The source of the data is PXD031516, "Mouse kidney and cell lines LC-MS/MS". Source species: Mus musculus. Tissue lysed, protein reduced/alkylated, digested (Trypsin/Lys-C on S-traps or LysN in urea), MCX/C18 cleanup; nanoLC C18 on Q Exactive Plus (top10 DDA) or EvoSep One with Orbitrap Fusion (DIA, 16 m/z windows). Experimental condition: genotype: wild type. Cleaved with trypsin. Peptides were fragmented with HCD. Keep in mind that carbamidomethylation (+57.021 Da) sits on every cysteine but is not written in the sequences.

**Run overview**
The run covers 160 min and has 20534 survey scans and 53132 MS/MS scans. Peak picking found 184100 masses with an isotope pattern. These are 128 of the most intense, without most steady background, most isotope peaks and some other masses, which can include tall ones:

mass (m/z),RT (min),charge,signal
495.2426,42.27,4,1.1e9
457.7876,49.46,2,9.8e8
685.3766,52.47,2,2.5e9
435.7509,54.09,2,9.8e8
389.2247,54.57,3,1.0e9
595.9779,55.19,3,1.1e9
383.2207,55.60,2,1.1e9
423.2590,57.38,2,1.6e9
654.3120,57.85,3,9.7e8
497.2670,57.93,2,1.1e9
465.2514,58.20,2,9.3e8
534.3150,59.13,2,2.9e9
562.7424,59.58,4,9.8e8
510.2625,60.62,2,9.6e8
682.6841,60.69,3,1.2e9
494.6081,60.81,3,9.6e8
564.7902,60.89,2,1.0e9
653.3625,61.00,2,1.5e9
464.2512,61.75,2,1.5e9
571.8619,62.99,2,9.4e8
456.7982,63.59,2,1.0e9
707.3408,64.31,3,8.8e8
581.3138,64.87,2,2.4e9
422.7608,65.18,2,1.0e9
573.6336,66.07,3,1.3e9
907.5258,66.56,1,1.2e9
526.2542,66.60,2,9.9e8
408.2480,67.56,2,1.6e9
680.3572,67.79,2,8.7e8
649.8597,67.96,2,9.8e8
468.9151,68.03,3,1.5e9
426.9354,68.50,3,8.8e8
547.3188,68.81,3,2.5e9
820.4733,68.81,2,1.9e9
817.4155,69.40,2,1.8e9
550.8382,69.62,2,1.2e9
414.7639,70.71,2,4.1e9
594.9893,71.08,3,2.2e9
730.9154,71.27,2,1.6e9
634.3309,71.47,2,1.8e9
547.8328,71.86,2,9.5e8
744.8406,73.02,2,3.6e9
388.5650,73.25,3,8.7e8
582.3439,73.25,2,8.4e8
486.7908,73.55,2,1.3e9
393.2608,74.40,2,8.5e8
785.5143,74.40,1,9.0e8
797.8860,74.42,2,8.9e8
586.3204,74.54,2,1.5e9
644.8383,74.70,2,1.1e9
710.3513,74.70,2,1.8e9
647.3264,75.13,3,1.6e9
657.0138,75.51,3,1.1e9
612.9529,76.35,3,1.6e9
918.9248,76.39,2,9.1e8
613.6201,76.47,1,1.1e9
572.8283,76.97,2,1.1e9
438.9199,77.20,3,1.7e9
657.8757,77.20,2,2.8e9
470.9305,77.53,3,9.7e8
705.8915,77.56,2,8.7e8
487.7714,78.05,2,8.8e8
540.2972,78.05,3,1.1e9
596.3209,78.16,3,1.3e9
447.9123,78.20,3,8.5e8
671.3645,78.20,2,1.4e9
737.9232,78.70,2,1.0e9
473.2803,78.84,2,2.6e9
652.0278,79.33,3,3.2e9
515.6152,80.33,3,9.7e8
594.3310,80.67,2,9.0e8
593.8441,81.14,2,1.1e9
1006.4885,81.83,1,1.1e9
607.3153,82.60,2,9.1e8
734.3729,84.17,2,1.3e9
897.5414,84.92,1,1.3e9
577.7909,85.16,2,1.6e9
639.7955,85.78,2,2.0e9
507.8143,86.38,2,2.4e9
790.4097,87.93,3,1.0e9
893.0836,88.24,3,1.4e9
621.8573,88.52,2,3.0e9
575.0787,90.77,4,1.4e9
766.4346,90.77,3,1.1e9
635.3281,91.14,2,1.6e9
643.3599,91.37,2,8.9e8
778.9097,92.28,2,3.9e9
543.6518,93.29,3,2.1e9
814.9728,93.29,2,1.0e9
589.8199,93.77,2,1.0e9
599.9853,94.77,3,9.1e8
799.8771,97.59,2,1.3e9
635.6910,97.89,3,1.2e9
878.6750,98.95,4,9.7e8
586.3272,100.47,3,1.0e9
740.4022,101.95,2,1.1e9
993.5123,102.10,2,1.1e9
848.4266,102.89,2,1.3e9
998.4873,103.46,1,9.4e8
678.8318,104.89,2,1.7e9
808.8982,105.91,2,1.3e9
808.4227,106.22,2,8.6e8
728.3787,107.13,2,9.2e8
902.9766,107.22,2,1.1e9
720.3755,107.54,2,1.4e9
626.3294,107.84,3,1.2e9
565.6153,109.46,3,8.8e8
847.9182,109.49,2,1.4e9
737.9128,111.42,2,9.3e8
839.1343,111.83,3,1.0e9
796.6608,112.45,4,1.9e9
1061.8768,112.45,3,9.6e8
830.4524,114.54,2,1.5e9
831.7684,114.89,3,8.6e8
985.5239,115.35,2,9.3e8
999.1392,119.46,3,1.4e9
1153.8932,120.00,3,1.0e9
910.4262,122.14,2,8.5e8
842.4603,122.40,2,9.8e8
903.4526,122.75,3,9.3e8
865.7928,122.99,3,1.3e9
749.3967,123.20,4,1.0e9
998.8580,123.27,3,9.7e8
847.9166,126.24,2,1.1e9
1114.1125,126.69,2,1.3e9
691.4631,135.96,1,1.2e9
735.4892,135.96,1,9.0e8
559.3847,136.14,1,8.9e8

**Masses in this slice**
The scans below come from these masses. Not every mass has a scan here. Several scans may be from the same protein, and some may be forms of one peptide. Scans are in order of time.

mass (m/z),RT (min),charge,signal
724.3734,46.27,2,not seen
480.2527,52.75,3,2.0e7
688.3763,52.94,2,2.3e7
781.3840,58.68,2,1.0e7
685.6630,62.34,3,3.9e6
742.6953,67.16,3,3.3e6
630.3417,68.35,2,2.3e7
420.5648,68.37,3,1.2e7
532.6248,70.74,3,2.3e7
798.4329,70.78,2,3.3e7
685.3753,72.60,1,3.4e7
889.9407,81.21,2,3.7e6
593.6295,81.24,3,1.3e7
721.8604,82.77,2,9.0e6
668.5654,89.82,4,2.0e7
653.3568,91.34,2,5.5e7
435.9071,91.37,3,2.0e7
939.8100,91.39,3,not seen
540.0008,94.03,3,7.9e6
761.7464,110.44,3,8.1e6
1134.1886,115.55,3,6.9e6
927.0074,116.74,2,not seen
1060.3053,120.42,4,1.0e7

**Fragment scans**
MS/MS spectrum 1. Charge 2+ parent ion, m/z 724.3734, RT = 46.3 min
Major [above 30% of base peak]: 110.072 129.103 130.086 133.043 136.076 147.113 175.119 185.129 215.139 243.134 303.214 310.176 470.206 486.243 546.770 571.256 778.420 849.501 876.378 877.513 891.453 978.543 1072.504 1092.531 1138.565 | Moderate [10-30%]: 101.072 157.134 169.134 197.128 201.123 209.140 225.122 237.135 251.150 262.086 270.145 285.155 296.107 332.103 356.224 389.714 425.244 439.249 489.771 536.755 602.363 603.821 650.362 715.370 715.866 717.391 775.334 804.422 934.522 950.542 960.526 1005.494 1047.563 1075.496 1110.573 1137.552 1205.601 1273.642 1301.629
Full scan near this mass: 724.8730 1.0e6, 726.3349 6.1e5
Assigned peaks: 147.113 is y1 +K | 310.176 is y2 +Y | 470.206 is y3 +C | 571.256 is y4 +T | 1137.552 is y9 | 650.362 is b6 | 778.420 is b7 +Q | 389.714 is b7++ | 439.249 is b8++ +V | 978.543 is b9 +T | 489.771 is b9++ | 1138.565 is b10 +C | 1301.629 is b11 +Y | 129.103 is y1-H2O | 130.086 is y1-NH3 | 960.526 is b9-H2O | 950.542 is a9 | 1110.573 is a10 | 1273.642 is a11 | 715.370 is p-H2O++ | 101.072 is Q immonium | 133.043 is C(cam) immonium | 136.076 is Y immonium | 715.866 is p-H2O++ isotope
ID: GPRPLEQVTCYK
Match confidence: 99%
Protein: Cleavage and polyadenylation specificity factor subunit 4 (Cpsf4, E0CXT7)

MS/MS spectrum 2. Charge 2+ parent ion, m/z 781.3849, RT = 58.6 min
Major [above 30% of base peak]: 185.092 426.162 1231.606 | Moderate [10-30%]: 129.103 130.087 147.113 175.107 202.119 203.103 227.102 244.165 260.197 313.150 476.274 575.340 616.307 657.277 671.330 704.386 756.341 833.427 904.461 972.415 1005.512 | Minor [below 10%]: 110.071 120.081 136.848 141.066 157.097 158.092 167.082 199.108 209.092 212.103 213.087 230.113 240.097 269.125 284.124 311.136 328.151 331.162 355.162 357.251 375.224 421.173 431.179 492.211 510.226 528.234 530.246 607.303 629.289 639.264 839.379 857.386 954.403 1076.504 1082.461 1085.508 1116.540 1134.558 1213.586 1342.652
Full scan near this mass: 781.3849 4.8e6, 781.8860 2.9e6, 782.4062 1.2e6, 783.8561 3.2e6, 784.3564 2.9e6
Assigned peaks: 147.113 is y1 +K | 260.197 is y2 +L | 375.224 is y3 +D | 476.274 is y4 +T | 575.340 is y5 +V | 704.386 is y6 +E | 833.427 is y7 +E | 904.461 is y8 +A | 1005.512 is y9 +T | 1134.558 is y10 +E | 1231.606 is y11 +P | 616.307 is y11++ | 203.103 is b2 +TT | 331.162 is b3 +Q | 129.103 is y1-H2O | 130.087 is y1-NH3 | 1116.540 is y10-H2O | 1213.586 is y11-H2O | 607.303 is y11-H2O++ | 1342.652 is y12-NH3 | 671.330 is y12-H2O++ | 185.092 is b2-H2O | 313.150 is b3-H2O | 175.107 is a2 | 199.108 is int PE-CO | 202.119 is int TQ-CO | 209.092 is int PE-H2O | 212.103 is int TQ-H2O | 227.102 is int PE | 230.113 is int TQ | 328.151 is int PET | 355.162 is int QPE | 431.179 is int ETAE | 528.234 is int PETAE | 657.277 is int PETAEE
ID: TTQPETAEEVTDLK
Match confidence: 99%
Protein: Shootin-1 (Shtn1, Q8K2Q9)

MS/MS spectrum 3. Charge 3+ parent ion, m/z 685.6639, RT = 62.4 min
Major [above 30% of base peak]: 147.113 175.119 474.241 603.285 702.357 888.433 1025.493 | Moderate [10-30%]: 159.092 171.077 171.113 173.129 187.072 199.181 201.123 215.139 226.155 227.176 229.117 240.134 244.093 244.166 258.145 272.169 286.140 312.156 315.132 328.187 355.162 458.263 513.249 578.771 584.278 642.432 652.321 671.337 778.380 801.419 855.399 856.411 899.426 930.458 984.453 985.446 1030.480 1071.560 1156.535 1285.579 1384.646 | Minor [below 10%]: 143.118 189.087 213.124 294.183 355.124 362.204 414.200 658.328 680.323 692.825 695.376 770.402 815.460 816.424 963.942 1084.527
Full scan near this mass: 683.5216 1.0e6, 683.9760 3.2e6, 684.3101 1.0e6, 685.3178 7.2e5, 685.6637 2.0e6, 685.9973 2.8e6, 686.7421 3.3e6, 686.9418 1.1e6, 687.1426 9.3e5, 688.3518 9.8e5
Assigned peaks: 175.119 is y1 +R | 474.241 is y4 +GQN | 603.285 is y5 +E | 702.357 is y6 +V | 888.433 is y7 +W | 1025.493 is y8 +H | 513.249 is y8++ | 1156.535 is y9 +M | 578.771 is y9++ | 1285.579 is y10 +E | 1384.646 is y11 +V | 692.825 is y11++ | 899.426 is y16++ | 963.942 is y17++ +E | 258.145 is b2 +KE | 671.337 is b7 | 770.402 is b8 +V | 1030.480 is b10 +EM | 584.278 is b11++ +H | 855.399 is y15-NH3++ | 240.134 is b2-H2O | 312.156 is b3-NH3 | 143.118 is int AV-CO | 171.113 is int AV | 187.072 is int DA | 201.123 is int VE-CO | 229.117 is int VE | 244.093 is int AGD | 286.140 is int DAV | 315.132 is int EGQ | 328.187 is int VVE | 414.200 is int VEGQ | 159.092 is W immonium
ID: KEAGDAVVEMHWVEGQNR
Match confidence: 99%
Protein: RNA N(6)-adenosine-methyltransferase METTL16 (Mettl16, Q9CQG2)

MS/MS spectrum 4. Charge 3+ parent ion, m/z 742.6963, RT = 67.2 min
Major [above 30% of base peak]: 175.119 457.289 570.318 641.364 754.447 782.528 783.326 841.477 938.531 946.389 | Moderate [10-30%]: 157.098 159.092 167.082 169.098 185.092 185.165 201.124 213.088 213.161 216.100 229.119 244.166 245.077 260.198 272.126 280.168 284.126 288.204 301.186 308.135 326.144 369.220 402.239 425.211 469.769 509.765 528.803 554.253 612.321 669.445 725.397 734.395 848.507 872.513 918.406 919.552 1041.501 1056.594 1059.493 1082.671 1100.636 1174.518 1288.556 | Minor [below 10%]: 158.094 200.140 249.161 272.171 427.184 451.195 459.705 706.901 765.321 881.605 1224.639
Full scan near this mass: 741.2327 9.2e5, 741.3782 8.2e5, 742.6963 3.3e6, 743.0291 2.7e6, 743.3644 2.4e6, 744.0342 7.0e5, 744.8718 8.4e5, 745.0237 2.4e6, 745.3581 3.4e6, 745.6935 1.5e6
Assigned peaks: 244.166 is y2 +PK | 301.186 is y3 +G | 402.239 is y4 +T | 570.318 is y6 +PA | 641.364 is y7 +A | 754.447 is y8 +L | 841.477 is y9 +S | 938.531 is y10 +P | 469.769 is y10++ | 326.144 is b3 +TSH | 425.211 is b4 +V | 554.253 is b5 +E | 783.326 is b7 +ND | 946.389 is b8 +Y | 1059.493 is b9 +I | 1174.518 is b10 +D | 1288.556 is b11 +N | 369.220 is y8-NH3++ | 308.135 is b3-H2O | 765.321 is b7-H2O | 157.098 is int PS-CO | 167.082 is int PS-H2O | 169.098 is int AP | 185.092 is int PS | 201.124 is int SL | 229.119 is int VE
ID: TSHVENDYIDNPSLAPATGPK
Match confidence: 99%
Protein: Protein sprouty homolog 4 (Spry4, Q9WTP2)

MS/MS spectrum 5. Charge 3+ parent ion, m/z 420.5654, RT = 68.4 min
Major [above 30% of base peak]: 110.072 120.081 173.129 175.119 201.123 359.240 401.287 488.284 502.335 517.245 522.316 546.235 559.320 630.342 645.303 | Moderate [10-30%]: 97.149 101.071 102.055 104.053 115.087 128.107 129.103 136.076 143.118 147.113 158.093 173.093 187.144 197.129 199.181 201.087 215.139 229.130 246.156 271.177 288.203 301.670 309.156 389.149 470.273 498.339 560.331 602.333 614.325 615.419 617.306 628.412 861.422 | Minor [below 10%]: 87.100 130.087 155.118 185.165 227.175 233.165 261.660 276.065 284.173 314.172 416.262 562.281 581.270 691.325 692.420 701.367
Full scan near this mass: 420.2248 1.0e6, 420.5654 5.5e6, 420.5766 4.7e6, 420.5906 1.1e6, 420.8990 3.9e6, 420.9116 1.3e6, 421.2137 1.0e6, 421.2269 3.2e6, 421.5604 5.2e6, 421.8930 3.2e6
Assigned peaks: 175.119 is y1 +R | 246.156 is y2 +A | 359.240 is y3 +L | 488.284 is y4 +E | 559.320 is y5 +A | 517.245 is b4 | 701.367 is b6 +IA | 158.093 is y1-NH3 | 229.130 is y2-NH3 | 470.273 is y4-H2O | 630.342 is p++ | 314.172 is int AEL | 389.149 is int ICD | 102.055 is E immonium
ID: KICDIAAELAR
Match confidence: 99%
Protein: Importin-5 (Ipo5, Q8BKC5)
Likely co-fragmented peptide: MREEVITLIR, charge 3, m/z 420.58; its peaks: 288.203 is y2 | 401.287 is y3 | 502.335 is y4 | 546.235 is b4 | 615.419 is y5 | 645.303 is b5

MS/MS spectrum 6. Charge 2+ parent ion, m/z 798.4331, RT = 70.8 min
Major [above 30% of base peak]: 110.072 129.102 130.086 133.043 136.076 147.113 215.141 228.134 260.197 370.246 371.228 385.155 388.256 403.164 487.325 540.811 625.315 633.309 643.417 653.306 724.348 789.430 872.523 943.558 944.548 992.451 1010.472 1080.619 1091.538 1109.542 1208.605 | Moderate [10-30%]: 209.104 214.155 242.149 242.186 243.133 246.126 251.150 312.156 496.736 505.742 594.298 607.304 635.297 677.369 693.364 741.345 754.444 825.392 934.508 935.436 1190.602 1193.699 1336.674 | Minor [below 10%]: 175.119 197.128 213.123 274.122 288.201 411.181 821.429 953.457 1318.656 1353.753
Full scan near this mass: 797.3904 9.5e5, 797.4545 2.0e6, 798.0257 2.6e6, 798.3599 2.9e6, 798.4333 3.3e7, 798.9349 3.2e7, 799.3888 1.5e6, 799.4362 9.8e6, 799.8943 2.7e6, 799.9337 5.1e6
Assigned peaks: 147.113 is y1 +K | 260.197 is y2 +L | 388.256 is y3 +Q | 487.325 is y4 +V | 643.417 is y6 +GV | 872.523 is y8 +TQ | 943.558 is y9 +A | 1080.619 is y10 +H | 540.811 is y10++ | 1193.699 is y11 +L | 677.369 is y12++ +C | 243.133 is b2 +EL | 403.164 is b3 +C | 653.306 is b5 +LH | 724.348 is b6 +A | 825.392 is b7 +T | 953.457 is b8 +Q | 1010.472 is b9 +G | 505.742 is b9++ | 1109.542 is b10 +V | 1208.605 is b11 +V | 1336.674 is b12 +Q | 129.102 is y1-H2O | 130.086 is y1-NH3 | 242.186 is y2-H2O | 370.246 is y3-H2O | 371.228 is y3-NH3 | 754.444 is y7-NH3 | 385.155 is b3-H2O | 635.297 is b5-H2O | 935.436 is b8-H2O | 992.451 is b9-H2O | 496.736 is b9-H2O++ | 1091.538 is b10-H2O | 1190.602 is b11-H2O | 1318.656 is b12-H2O | 215.141 is a2 | 625.315 is a5 | 789.430 is p-H2O++ | 209.104 is int HA | 214.155 is int QL-CO | 228.134 is int VQ | 242.149 is int QL | 246.126 is int LC-CO | 251.150 is int LH | 274.122 is int LC | 411.181 is int CLH | 110.072 is H immonium | 133.043 is C(cam) immonium
ID: ELCLHATQGVVQLK
Match confidence: 99%
Protein: Polypeptide N-acetylgalactosaminyltransferase 3 (Galnt3, P70419)

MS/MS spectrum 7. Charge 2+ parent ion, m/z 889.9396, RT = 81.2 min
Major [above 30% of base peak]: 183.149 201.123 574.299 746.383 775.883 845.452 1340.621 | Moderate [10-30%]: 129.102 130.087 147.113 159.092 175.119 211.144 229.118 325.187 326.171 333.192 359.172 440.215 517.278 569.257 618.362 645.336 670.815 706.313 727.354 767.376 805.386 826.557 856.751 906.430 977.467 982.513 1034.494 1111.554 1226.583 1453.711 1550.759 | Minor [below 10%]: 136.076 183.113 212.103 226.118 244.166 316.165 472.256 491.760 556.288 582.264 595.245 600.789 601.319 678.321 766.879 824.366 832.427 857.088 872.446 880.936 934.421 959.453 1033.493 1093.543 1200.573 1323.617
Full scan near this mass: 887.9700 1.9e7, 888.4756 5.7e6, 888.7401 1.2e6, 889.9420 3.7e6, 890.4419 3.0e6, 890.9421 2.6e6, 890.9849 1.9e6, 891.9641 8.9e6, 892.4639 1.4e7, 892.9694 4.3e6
Assigned peaks: 147.113 is y1 +K | 333.192 is y2 +W | 517.278 is y4 +PS | 574.299 is y5 +G | 645.336 is y6 +A | 746.383 is y7 +T | 845.452 is y8 +V | 982.513 is y9 +H | 491.760 is y9++ | 1111.554 is y10 +E | 1226.583 is y11 +D | 1340.621 is y12 +N | 670.815 is y12++ | 1453.711 is y13 +I | 727.354 is y13++ | 1550.759 is y14 +P | 775.883 is y14++ | 832.427 is y15++ +L | 229.118 is b2 +DL | 326.171 is b3 +P | 934.421 is b8 | 1033.493 is b9 +V | 129.102 is y1-H2O | 130.087 is y1-NH3 | 316.165 is y2-NH3 | 1093.543 is y10-H2O | 766.879 is y14-H2O++ | 767.376 is y14-NH3++ | 201.123 is a2 | 906.430 is a8 | 880.936 is p-H2O++ | 183.149 is int LP-CO | 211.144 is int LP | 226.118 is int AGP | 325.187 is int PIN | 440.215 is int PIND | 569.257 is int PINDE | 706.313 is int PINDEH | 159.092 is W immonium
ID: DLPINDEHVTAGPSWK
Match confidence: 99%
Protein: Cyclin-A2 (Ccna2, P51943)

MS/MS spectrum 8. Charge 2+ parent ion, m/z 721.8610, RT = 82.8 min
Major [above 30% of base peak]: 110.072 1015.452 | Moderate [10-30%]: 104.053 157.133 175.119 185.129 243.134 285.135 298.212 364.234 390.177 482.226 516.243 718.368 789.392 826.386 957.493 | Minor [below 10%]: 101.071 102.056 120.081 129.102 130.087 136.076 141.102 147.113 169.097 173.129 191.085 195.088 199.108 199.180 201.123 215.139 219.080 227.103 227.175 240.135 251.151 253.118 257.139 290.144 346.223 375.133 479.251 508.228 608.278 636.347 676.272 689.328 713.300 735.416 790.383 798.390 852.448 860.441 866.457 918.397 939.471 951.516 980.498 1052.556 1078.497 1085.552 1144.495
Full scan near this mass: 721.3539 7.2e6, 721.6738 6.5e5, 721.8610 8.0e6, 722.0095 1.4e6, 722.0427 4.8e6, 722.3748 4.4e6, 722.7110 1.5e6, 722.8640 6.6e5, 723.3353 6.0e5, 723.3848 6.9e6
Assigned peaks: 175.119 is y1 +R | 290.144 is y2 +D | 516.243 is y4 +PE | 676.272 is y5 +C | 918.397 is y7 +EL | 1015.452 is y8 +P | 508.228 is y8++ | 1144.495 is y9 +E | 185.129 is b2 +AL | 298.212 is b3 +L | 157.133 is a2 | 102.056 is E immonium
ID: ALLEPELCPEDR as its M+1 isotope
Match confidence: 85%

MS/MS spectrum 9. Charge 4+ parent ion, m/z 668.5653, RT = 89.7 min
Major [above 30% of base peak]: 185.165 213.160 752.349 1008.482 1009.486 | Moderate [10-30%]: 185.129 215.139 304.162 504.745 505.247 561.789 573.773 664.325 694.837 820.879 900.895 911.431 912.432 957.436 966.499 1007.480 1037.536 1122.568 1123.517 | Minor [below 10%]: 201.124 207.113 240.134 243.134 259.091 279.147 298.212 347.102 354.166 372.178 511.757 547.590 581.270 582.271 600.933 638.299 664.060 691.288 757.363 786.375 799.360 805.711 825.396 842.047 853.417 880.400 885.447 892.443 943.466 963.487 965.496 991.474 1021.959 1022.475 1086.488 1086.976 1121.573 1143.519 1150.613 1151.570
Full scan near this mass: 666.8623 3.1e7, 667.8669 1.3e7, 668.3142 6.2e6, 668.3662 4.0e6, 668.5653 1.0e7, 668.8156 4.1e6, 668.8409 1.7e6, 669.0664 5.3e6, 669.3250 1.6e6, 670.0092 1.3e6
Assigned peaks: none made
ID: none found

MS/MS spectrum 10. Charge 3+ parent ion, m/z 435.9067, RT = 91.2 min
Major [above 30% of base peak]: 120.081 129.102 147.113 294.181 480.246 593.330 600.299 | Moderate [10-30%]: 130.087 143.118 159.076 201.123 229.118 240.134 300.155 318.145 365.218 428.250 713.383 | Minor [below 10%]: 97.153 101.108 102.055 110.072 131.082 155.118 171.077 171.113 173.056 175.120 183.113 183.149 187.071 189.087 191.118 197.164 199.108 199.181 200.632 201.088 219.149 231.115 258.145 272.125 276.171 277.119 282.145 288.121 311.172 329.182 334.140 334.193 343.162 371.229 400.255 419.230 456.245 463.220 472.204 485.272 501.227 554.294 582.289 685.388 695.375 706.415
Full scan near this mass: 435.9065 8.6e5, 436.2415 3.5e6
Assigned peaks: 147.113 is y1 +K | 294.181 is y2 +F | 365.218 is y3 +A | 183.113 is y3++ | 480.246 is y4 +D | 593.330 is y5 +L | 706.415 is y6 +L | 258.145 is b2 +KE | 329.182 is b3 +A | 428.250 is b4 +V | 485.272 is b5 +G | 600.299 is b6 +D | 713.383 is b7 +L | 129.102 is y1-H2O | 130.087 is y1-NH3 | 276.171 is y2-H2O | 463.220 is y4-NH3 | 240.134 is b2-H2O | 311.172 is b3-H2O | 582.289 is b6-H2O | 695.375 is b7-H2O | 101.108 is a1 | 400.255 is a4 | 685.388 is a7 | 143.118 is int AV-CO | 159.076 is int DA-CO | 171.113 is int AV | 173.056 is int GD | 187.071 is int DA | 201.088 is int EA | 201.123 is int DL-CO | 229.118 is int DL | 272.125 is int VGD | 282.145 is int EAV-H2O | 300.155 is int EAV | 334.140 is int DAF | 343.162 is int AVGD | 102.055 is E immonium | 120.081 is F immonium
ID: KEAVGDLLDAFK
Match confidence: 99%
Protein: Eukaryotic translation initiation factor 4 gamma 1 (Eif4g1, Q6NZJ6)

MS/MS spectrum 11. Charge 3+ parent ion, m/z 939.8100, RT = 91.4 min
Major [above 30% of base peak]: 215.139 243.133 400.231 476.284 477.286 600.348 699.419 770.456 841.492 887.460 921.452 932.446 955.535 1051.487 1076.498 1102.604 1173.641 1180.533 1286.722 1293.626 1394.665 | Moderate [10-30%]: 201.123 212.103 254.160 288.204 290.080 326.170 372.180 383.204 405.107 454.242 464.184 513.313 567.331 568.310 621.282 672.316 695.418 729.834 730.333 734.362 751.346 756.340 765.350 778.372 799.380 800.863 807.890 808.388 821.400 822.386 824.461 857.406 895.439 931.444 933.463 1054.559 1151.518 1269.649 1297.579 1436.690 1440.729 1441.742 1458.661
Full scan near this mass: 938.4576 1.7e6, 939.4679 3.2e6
Assigned peaks: 400.231 is y4 | 513.313 is y5 +L | 600.348 is y6 +S | 699.419 is y7 +V | 770.456 is y8 +A | 841.492 is y9 +A | 955.535 is y10 +N | 1102.604 is y11 +F | 1173.641 is y12 +A | 1286.722 is y13 +L | 254.160 is b2 +RP | 454.242 is b4 +AE | 567.331 is b5 +L | 695.418 is b6 +K | 824.461 is b7 +E | 1054.559 is b9 +TE | 672.316 is b11++ +CE | 1458.661 is b12 +D | 729.834 is b12++ | 765.350 is b13++ +A | 857.406 is b15++ +LA | 383.204 is y4-NH3 | 756.340 is b13-H2O++ | 933.463 is p-NH3+++ | 201.123 is int SL | 215.139 is int EL-CO | 243.133 is int EL | 290.080 is int EC | 405.107 is int CED | 730.333 is b12++ isotope
ID: RPAELKETECEDALAFNAAVSLPGAR as its M+2 isotope
Match confidence: 99%
Protein: Cyclin-A2 (Ccna2, P51943)

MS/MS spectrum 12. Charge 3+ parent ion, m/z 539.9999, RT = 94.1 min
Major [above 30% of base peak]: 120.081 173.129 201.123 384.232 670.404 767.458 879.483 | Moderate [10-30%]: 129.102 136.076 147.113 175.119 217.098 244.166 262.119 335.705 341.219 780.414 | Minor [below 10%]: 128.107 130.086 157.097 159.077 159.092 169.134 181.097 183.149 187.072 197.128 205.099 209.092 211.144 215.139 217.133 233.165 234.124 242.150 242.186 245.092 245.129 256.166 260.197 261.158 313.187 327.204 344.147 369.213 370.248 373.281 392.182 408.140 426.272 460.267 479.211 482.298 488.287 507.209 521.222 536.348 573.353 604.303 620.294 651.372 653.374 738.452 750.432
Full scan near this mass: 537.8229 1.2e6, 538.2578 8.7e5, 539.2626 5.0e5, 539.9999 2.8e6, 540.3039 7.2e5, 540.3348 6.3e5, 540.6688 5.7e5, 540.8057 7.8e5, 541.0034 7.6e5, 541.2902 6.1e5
Assigned peaks: 175.119 is y1 +R | 460.267 is y3 +WV | 573.353 is y4 +L | 670.404 is y5 +P | 335.705 is y5++ | 767.458 is y6 +P | 384.232 is y6++ | 242.186 is b2 +IK | 370.248 is b3 +Q | 738.452 is b7 | 426.272 is b8++ +L | 653.374 is y5-NH3 | 750.432 is y6-NH3 | 369.213 is int PVTA | 482.298 is int PVTAL | 159.092 is W immonium
ID: IKQPVTALPPLWVR
Match confidence: 99%
Protein: Protein zwilch homolog (Zwilch, Q8R060)

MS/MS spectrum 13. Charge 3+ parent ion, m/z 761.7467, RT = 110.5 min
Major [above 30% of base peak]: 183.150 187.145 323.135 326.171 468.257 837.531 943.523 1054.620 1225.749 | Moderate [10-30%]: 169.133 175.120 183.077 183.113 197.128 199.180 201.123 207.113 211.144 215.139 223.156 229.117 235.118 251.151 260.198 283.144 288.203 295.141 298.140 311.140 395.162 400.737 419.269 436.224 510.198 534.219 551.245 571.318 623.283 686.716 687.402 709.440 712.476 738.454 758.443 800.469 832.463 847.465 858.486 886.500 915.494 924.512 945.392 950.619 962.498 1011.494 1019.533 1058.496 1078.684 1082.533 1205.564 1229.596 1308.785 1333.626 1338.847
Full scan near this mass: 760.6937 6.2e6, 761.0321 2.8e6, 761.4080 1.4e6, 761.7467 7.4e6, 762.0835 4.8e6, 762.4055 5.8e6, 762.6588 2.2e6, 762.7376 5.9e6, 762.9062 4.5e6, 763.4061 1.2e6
Assigned peaks: 837.531 is y8 | 419.269 is y8++ | 950.619 is y9 +L | 1078.684 is y10 +Q | 1225.749 is y11 +F | 1338.847 is y12 +I | 738.454 is y13++ +H | 924.512 is y16++ +DEQ | 323.135 is b3 +(-17.03)-QNP | 436.224 is b4 +L | 551.245 is b5 +D | 945.392 is b8 +EQH | 1058.496 is b9 +I | 1205.564 is b10 +F | 1333.626 is b11 +Q | 1019.533 is b18++ | 858.486 is y15-NH3++ | 915.494 is y16-H2O++ | 534.219 is b5-NH3 | 295.141 is a3 | 326.171 is int PLD | 510.198 is int DEQH
ID: (-17.03)-QNPLDEQHIFQLPVRPAAVK
Match confidence: 99%
Protein: Protein zwilch homolog (Zwilch, Q8R060)

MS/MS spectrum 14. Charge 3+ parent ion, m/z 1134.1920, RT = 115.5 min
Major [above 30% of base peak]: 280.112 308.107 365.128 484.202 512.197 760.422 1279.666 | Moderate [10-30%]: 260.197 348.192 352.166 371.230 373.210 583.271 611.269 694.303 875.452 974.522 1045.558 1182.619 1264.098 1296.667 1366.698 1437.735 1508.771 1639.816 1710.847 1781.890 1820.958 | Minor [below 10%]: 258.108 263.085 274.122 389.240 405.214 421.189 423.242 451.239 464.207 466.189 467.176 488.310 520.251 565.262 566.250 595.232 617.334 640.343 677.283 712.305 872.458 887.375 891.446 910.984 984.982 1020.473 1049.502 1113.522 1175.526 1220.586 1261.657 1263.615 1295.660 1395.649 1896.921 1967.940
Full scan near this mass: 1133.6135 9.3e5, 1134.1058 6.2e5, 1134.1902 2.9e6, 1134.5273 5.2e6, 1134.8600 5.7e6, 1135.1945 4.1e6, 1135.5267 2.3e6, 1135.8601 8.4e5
Assigned peaks: 260.197 is y2 +LK | 389.240 is y3 +E | 488.310 is y4 +V | 760.422 is y7 +GNT | 875.452 is y8 +D | 974.522 is y9 +V | 1045.558 is y10 +A | 1182.619 is y11 +H | 1279.666 is y12 +P | 640.343 is y12++ | 1366.698 is y13 +S | 1437.735 is y14 +A | 1508.771 is y15 +A | 1639.816 is y16 +M | 1710.847 is y17 +A | 1781.890 is y18 +A | 891.446 is y18++ | 1896.921 is y19 +D | 1967.940 is y20 +A | 1113.522 is y22++ +EE | 1395.649 is y27++ | 308.107 is b2 +CF | 365.128 is b3 +G | 512.197 is b4 +F | 611.269 is b5 +V | 1175.526 is b10 | 371.230 is y3-H2O | 1261.657 is y12-H2O | 694.303 is b6-H2O | 280.112 is a2 | 484.202 is a4 | 583.271 is a5 | 258.108 is int ADA | 274.122 is int AAM | 348.192 is int FVT | 352.166 is int FGF | 405.214 is int GFVT | 520.251 is int PHAVD
ID: CFGFVTYSNVEEADAAMAASPHAVDGNTVELK
Match confidence: 99%
Protein: Heterogeneous nuclear ribonucleoprotein A0 (Hnrnpa0, Q9CX86)

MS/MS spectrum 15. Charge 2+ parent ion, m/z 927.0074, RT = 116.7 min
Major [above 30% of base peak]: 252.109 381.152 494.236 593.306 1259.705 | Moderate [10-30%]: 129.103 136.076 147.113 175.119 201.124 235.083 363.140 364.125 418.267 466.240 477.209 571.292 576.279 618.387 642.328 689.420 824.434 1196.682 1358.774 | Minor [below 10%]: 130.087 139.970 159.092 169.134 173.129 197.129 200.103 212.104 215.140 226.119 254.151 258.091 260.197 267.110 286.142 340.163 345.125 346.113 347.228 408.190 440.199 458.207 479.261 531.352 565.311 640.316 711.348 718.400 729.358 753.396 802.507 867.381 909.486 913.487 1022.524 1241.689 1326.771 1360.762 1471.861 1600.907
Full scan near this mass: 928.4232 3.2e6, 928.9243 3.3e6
Assigned peaks: 147.113 is y1 +K | 260.197 is y2 +L | 347.228 is y3 +S | 418.267 is y4 +A | 531.352 is y5 +I | 618.387 is y6 +S | 689.420 is y7 +A | 802.507 is y8 +I | 1259.705 is y12 | 1358.774 is y13 +V | 1471.861 is y14 +I | 1600.907 is y15 +E | 252.109 is b2 +NH | 381.152 is b3 +E | 494.236 is b4 +I | 593.306 is b5 +V | 753.396 is b14++ | 129.103 is y1-H2O | 130.087 is y1-NH3 | 1241.689 is y12-H2O | 235.083 is b2-NH3 | 363.140 is b3-H2O | 364.125 is b3-NH3 | 477.209 is b4-NH3 | 576.279 is b5-NH3 | 466.240 is a4 | 565.311 is a5 | 169.134 is int VP-CO | 173.129 is int SL-CO | 197.129 is int VP | 201.124 is int SL | 258.091 is int PC | 267.110 is int HE | 345.125 is int PCS | 458.207 is int PCSL | 479.261 is int HEIV | 571.292 is int PCSLI | 642.328 is int PCSLIA
ID: NHEIVPCSLIASIASLK as its M+1 isotope
Match confidence: 99%
Protein: Serine/threonine-protein kinase RIO2 (Riok2, Q9CQS5)

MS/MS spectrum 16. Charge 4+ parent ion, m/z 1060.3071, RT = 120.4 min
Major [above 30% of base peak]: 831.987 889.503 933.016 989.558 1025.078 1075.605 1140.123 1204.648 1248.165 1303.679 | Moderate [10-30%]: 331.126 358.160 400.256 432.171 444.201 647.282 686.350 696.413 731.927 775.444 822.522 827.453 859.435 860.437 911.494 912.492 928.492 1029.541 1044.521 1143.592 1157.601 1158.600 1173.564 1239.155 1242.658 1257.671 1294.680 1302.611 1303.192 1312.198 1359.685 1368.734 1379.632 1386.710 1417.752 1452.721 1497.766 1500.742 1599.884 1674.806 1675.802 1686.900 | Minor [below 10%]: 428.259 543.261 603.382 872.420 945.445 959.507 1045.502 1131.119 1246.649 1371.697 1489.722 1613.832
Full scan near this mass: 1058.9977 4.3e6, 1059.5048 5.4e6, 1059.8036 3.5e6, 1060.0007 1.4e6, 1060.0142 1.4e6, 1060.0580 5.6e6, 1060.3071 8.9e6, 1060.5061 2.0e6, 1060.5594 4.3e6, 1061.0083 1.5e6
Assigned peaks: 428.259 is y4 | 822.522 is y8 | 603.382 is y11++ +NIR | 696.413 is y13++ +GE | 731.927 is y14++ +A | 775.444 is y15++ +S | 831.987 is y16++ +L | 889.503 is y17++ +D | 933.016 is y18++ +S | 989.558 is y19++ +I | 1025.078 is y20++ +A | 1075.605 is y21++ +T | 1140.123 is y22++ +E | 1204.648 is y23++ +E | 1248.165 is y24++ +S | 1312.198 is y25++ +Q | 1368.734 is y26++ +L | 1497.766 is y28++ +EE | 827.453 is b7 | 928.492 is b8 +T | 1143.592 is b10 +SQ | 1242.658 is b11 +V | 1371.697 is b12 +E | 686.350 is b12++ | 1500.742 is b13 +E | 1613.832 is b14 +L | 1131.119 is y22-H2O++ | 1239.155 is y24-H2O++ | 1303.192 is y25-H2O++ | 1303.679 is y25-NH3++ | 358.160 is int VEE
ID: VVLEKEETSQVEELQSEETAISDLSAGENIRPLALPVGR as its M+2 isotope
Match confidence: 99%
Protein: Protein zwilch homolog (Zwilch, Q8R060)

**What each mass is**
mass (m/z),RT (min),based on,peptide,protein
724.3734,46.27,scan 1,GPRPLEQVTCYK,Cpsf4
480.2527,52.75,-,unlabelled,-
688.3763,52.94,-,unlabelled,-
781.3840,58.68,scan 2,TTQPETAEEVTDLK,Shtn1
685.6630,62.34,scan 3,KEAGDAVVEMHWVEGQNR,Mettl16
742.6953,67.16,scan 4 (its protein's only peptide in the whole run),TSHVENDYIDNPSLAPATGPK,Spry4 (rests on one peptide)
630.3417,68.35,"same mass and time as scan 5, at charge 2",KICDIAAELAR,Ipo5
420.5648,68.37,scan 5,KICDIAAELAR,Ipo5
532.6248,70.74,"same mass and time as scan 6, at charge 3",ELCLHATQGVVQLK,Galnt3
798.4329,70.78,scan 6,ELCLHATQGVVQLK,Galnt3
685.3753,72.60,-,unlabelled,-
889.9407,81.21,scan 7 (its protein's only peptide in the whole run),DLPINDEHVTAGPSWK,Ccna2 (rests on one peptide)
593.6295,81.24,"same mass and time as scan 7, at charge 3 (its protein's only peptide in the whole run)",DLPINDEHVTAGPSWK,Ccna2 (rests on one peptide)
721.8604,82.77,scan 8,ALLEPELCPEDR as its M+1 isotope,-
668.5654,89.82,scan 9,unlabelled,-
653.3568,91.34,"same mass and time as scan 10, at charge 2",KEAVGDLLDAFK,Eif4g1
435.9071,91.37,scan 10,KEAVGDLLDAFK,Eif4g1
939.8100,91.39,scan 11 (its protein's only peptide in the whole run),RPAELKETECEDALAFNAAVSLPGAR as its M+2 isotope,Ccna2 (rests on one peptide)
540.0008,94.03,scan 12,IKQPVTALPPLWVR,Zwilch
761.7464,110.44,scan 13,(-17.03)-QNPLDEQHIFQLPVRPAAVK,Zwilch
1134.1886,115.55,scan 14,CFGFVTYSNVEEADAAMAASPHAVDGNTVELK,Hnrnpa0
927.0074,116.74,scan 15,NHEIVPCSLIASIASLK as its M+1 isotope,Riok2
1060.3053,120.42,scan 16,VVLEKEETSQVEELQSEETAISDLSAGENIRPLALPVGR as its M+2 isotope,Zwilch

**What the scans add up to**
- Scans 7 and 11: 2 peptides of Cyclin-A2 (Ccna2, P51943). These scans cover residues 68-83 and 104-129 of its 422 residues.
- Scans 12, 13 and 16: 3 peptides of Protein zwilch homolog (Zwilch, Q8R060). These scans cover residues 67-105, 126-139 and 499-518 of its 589 residues.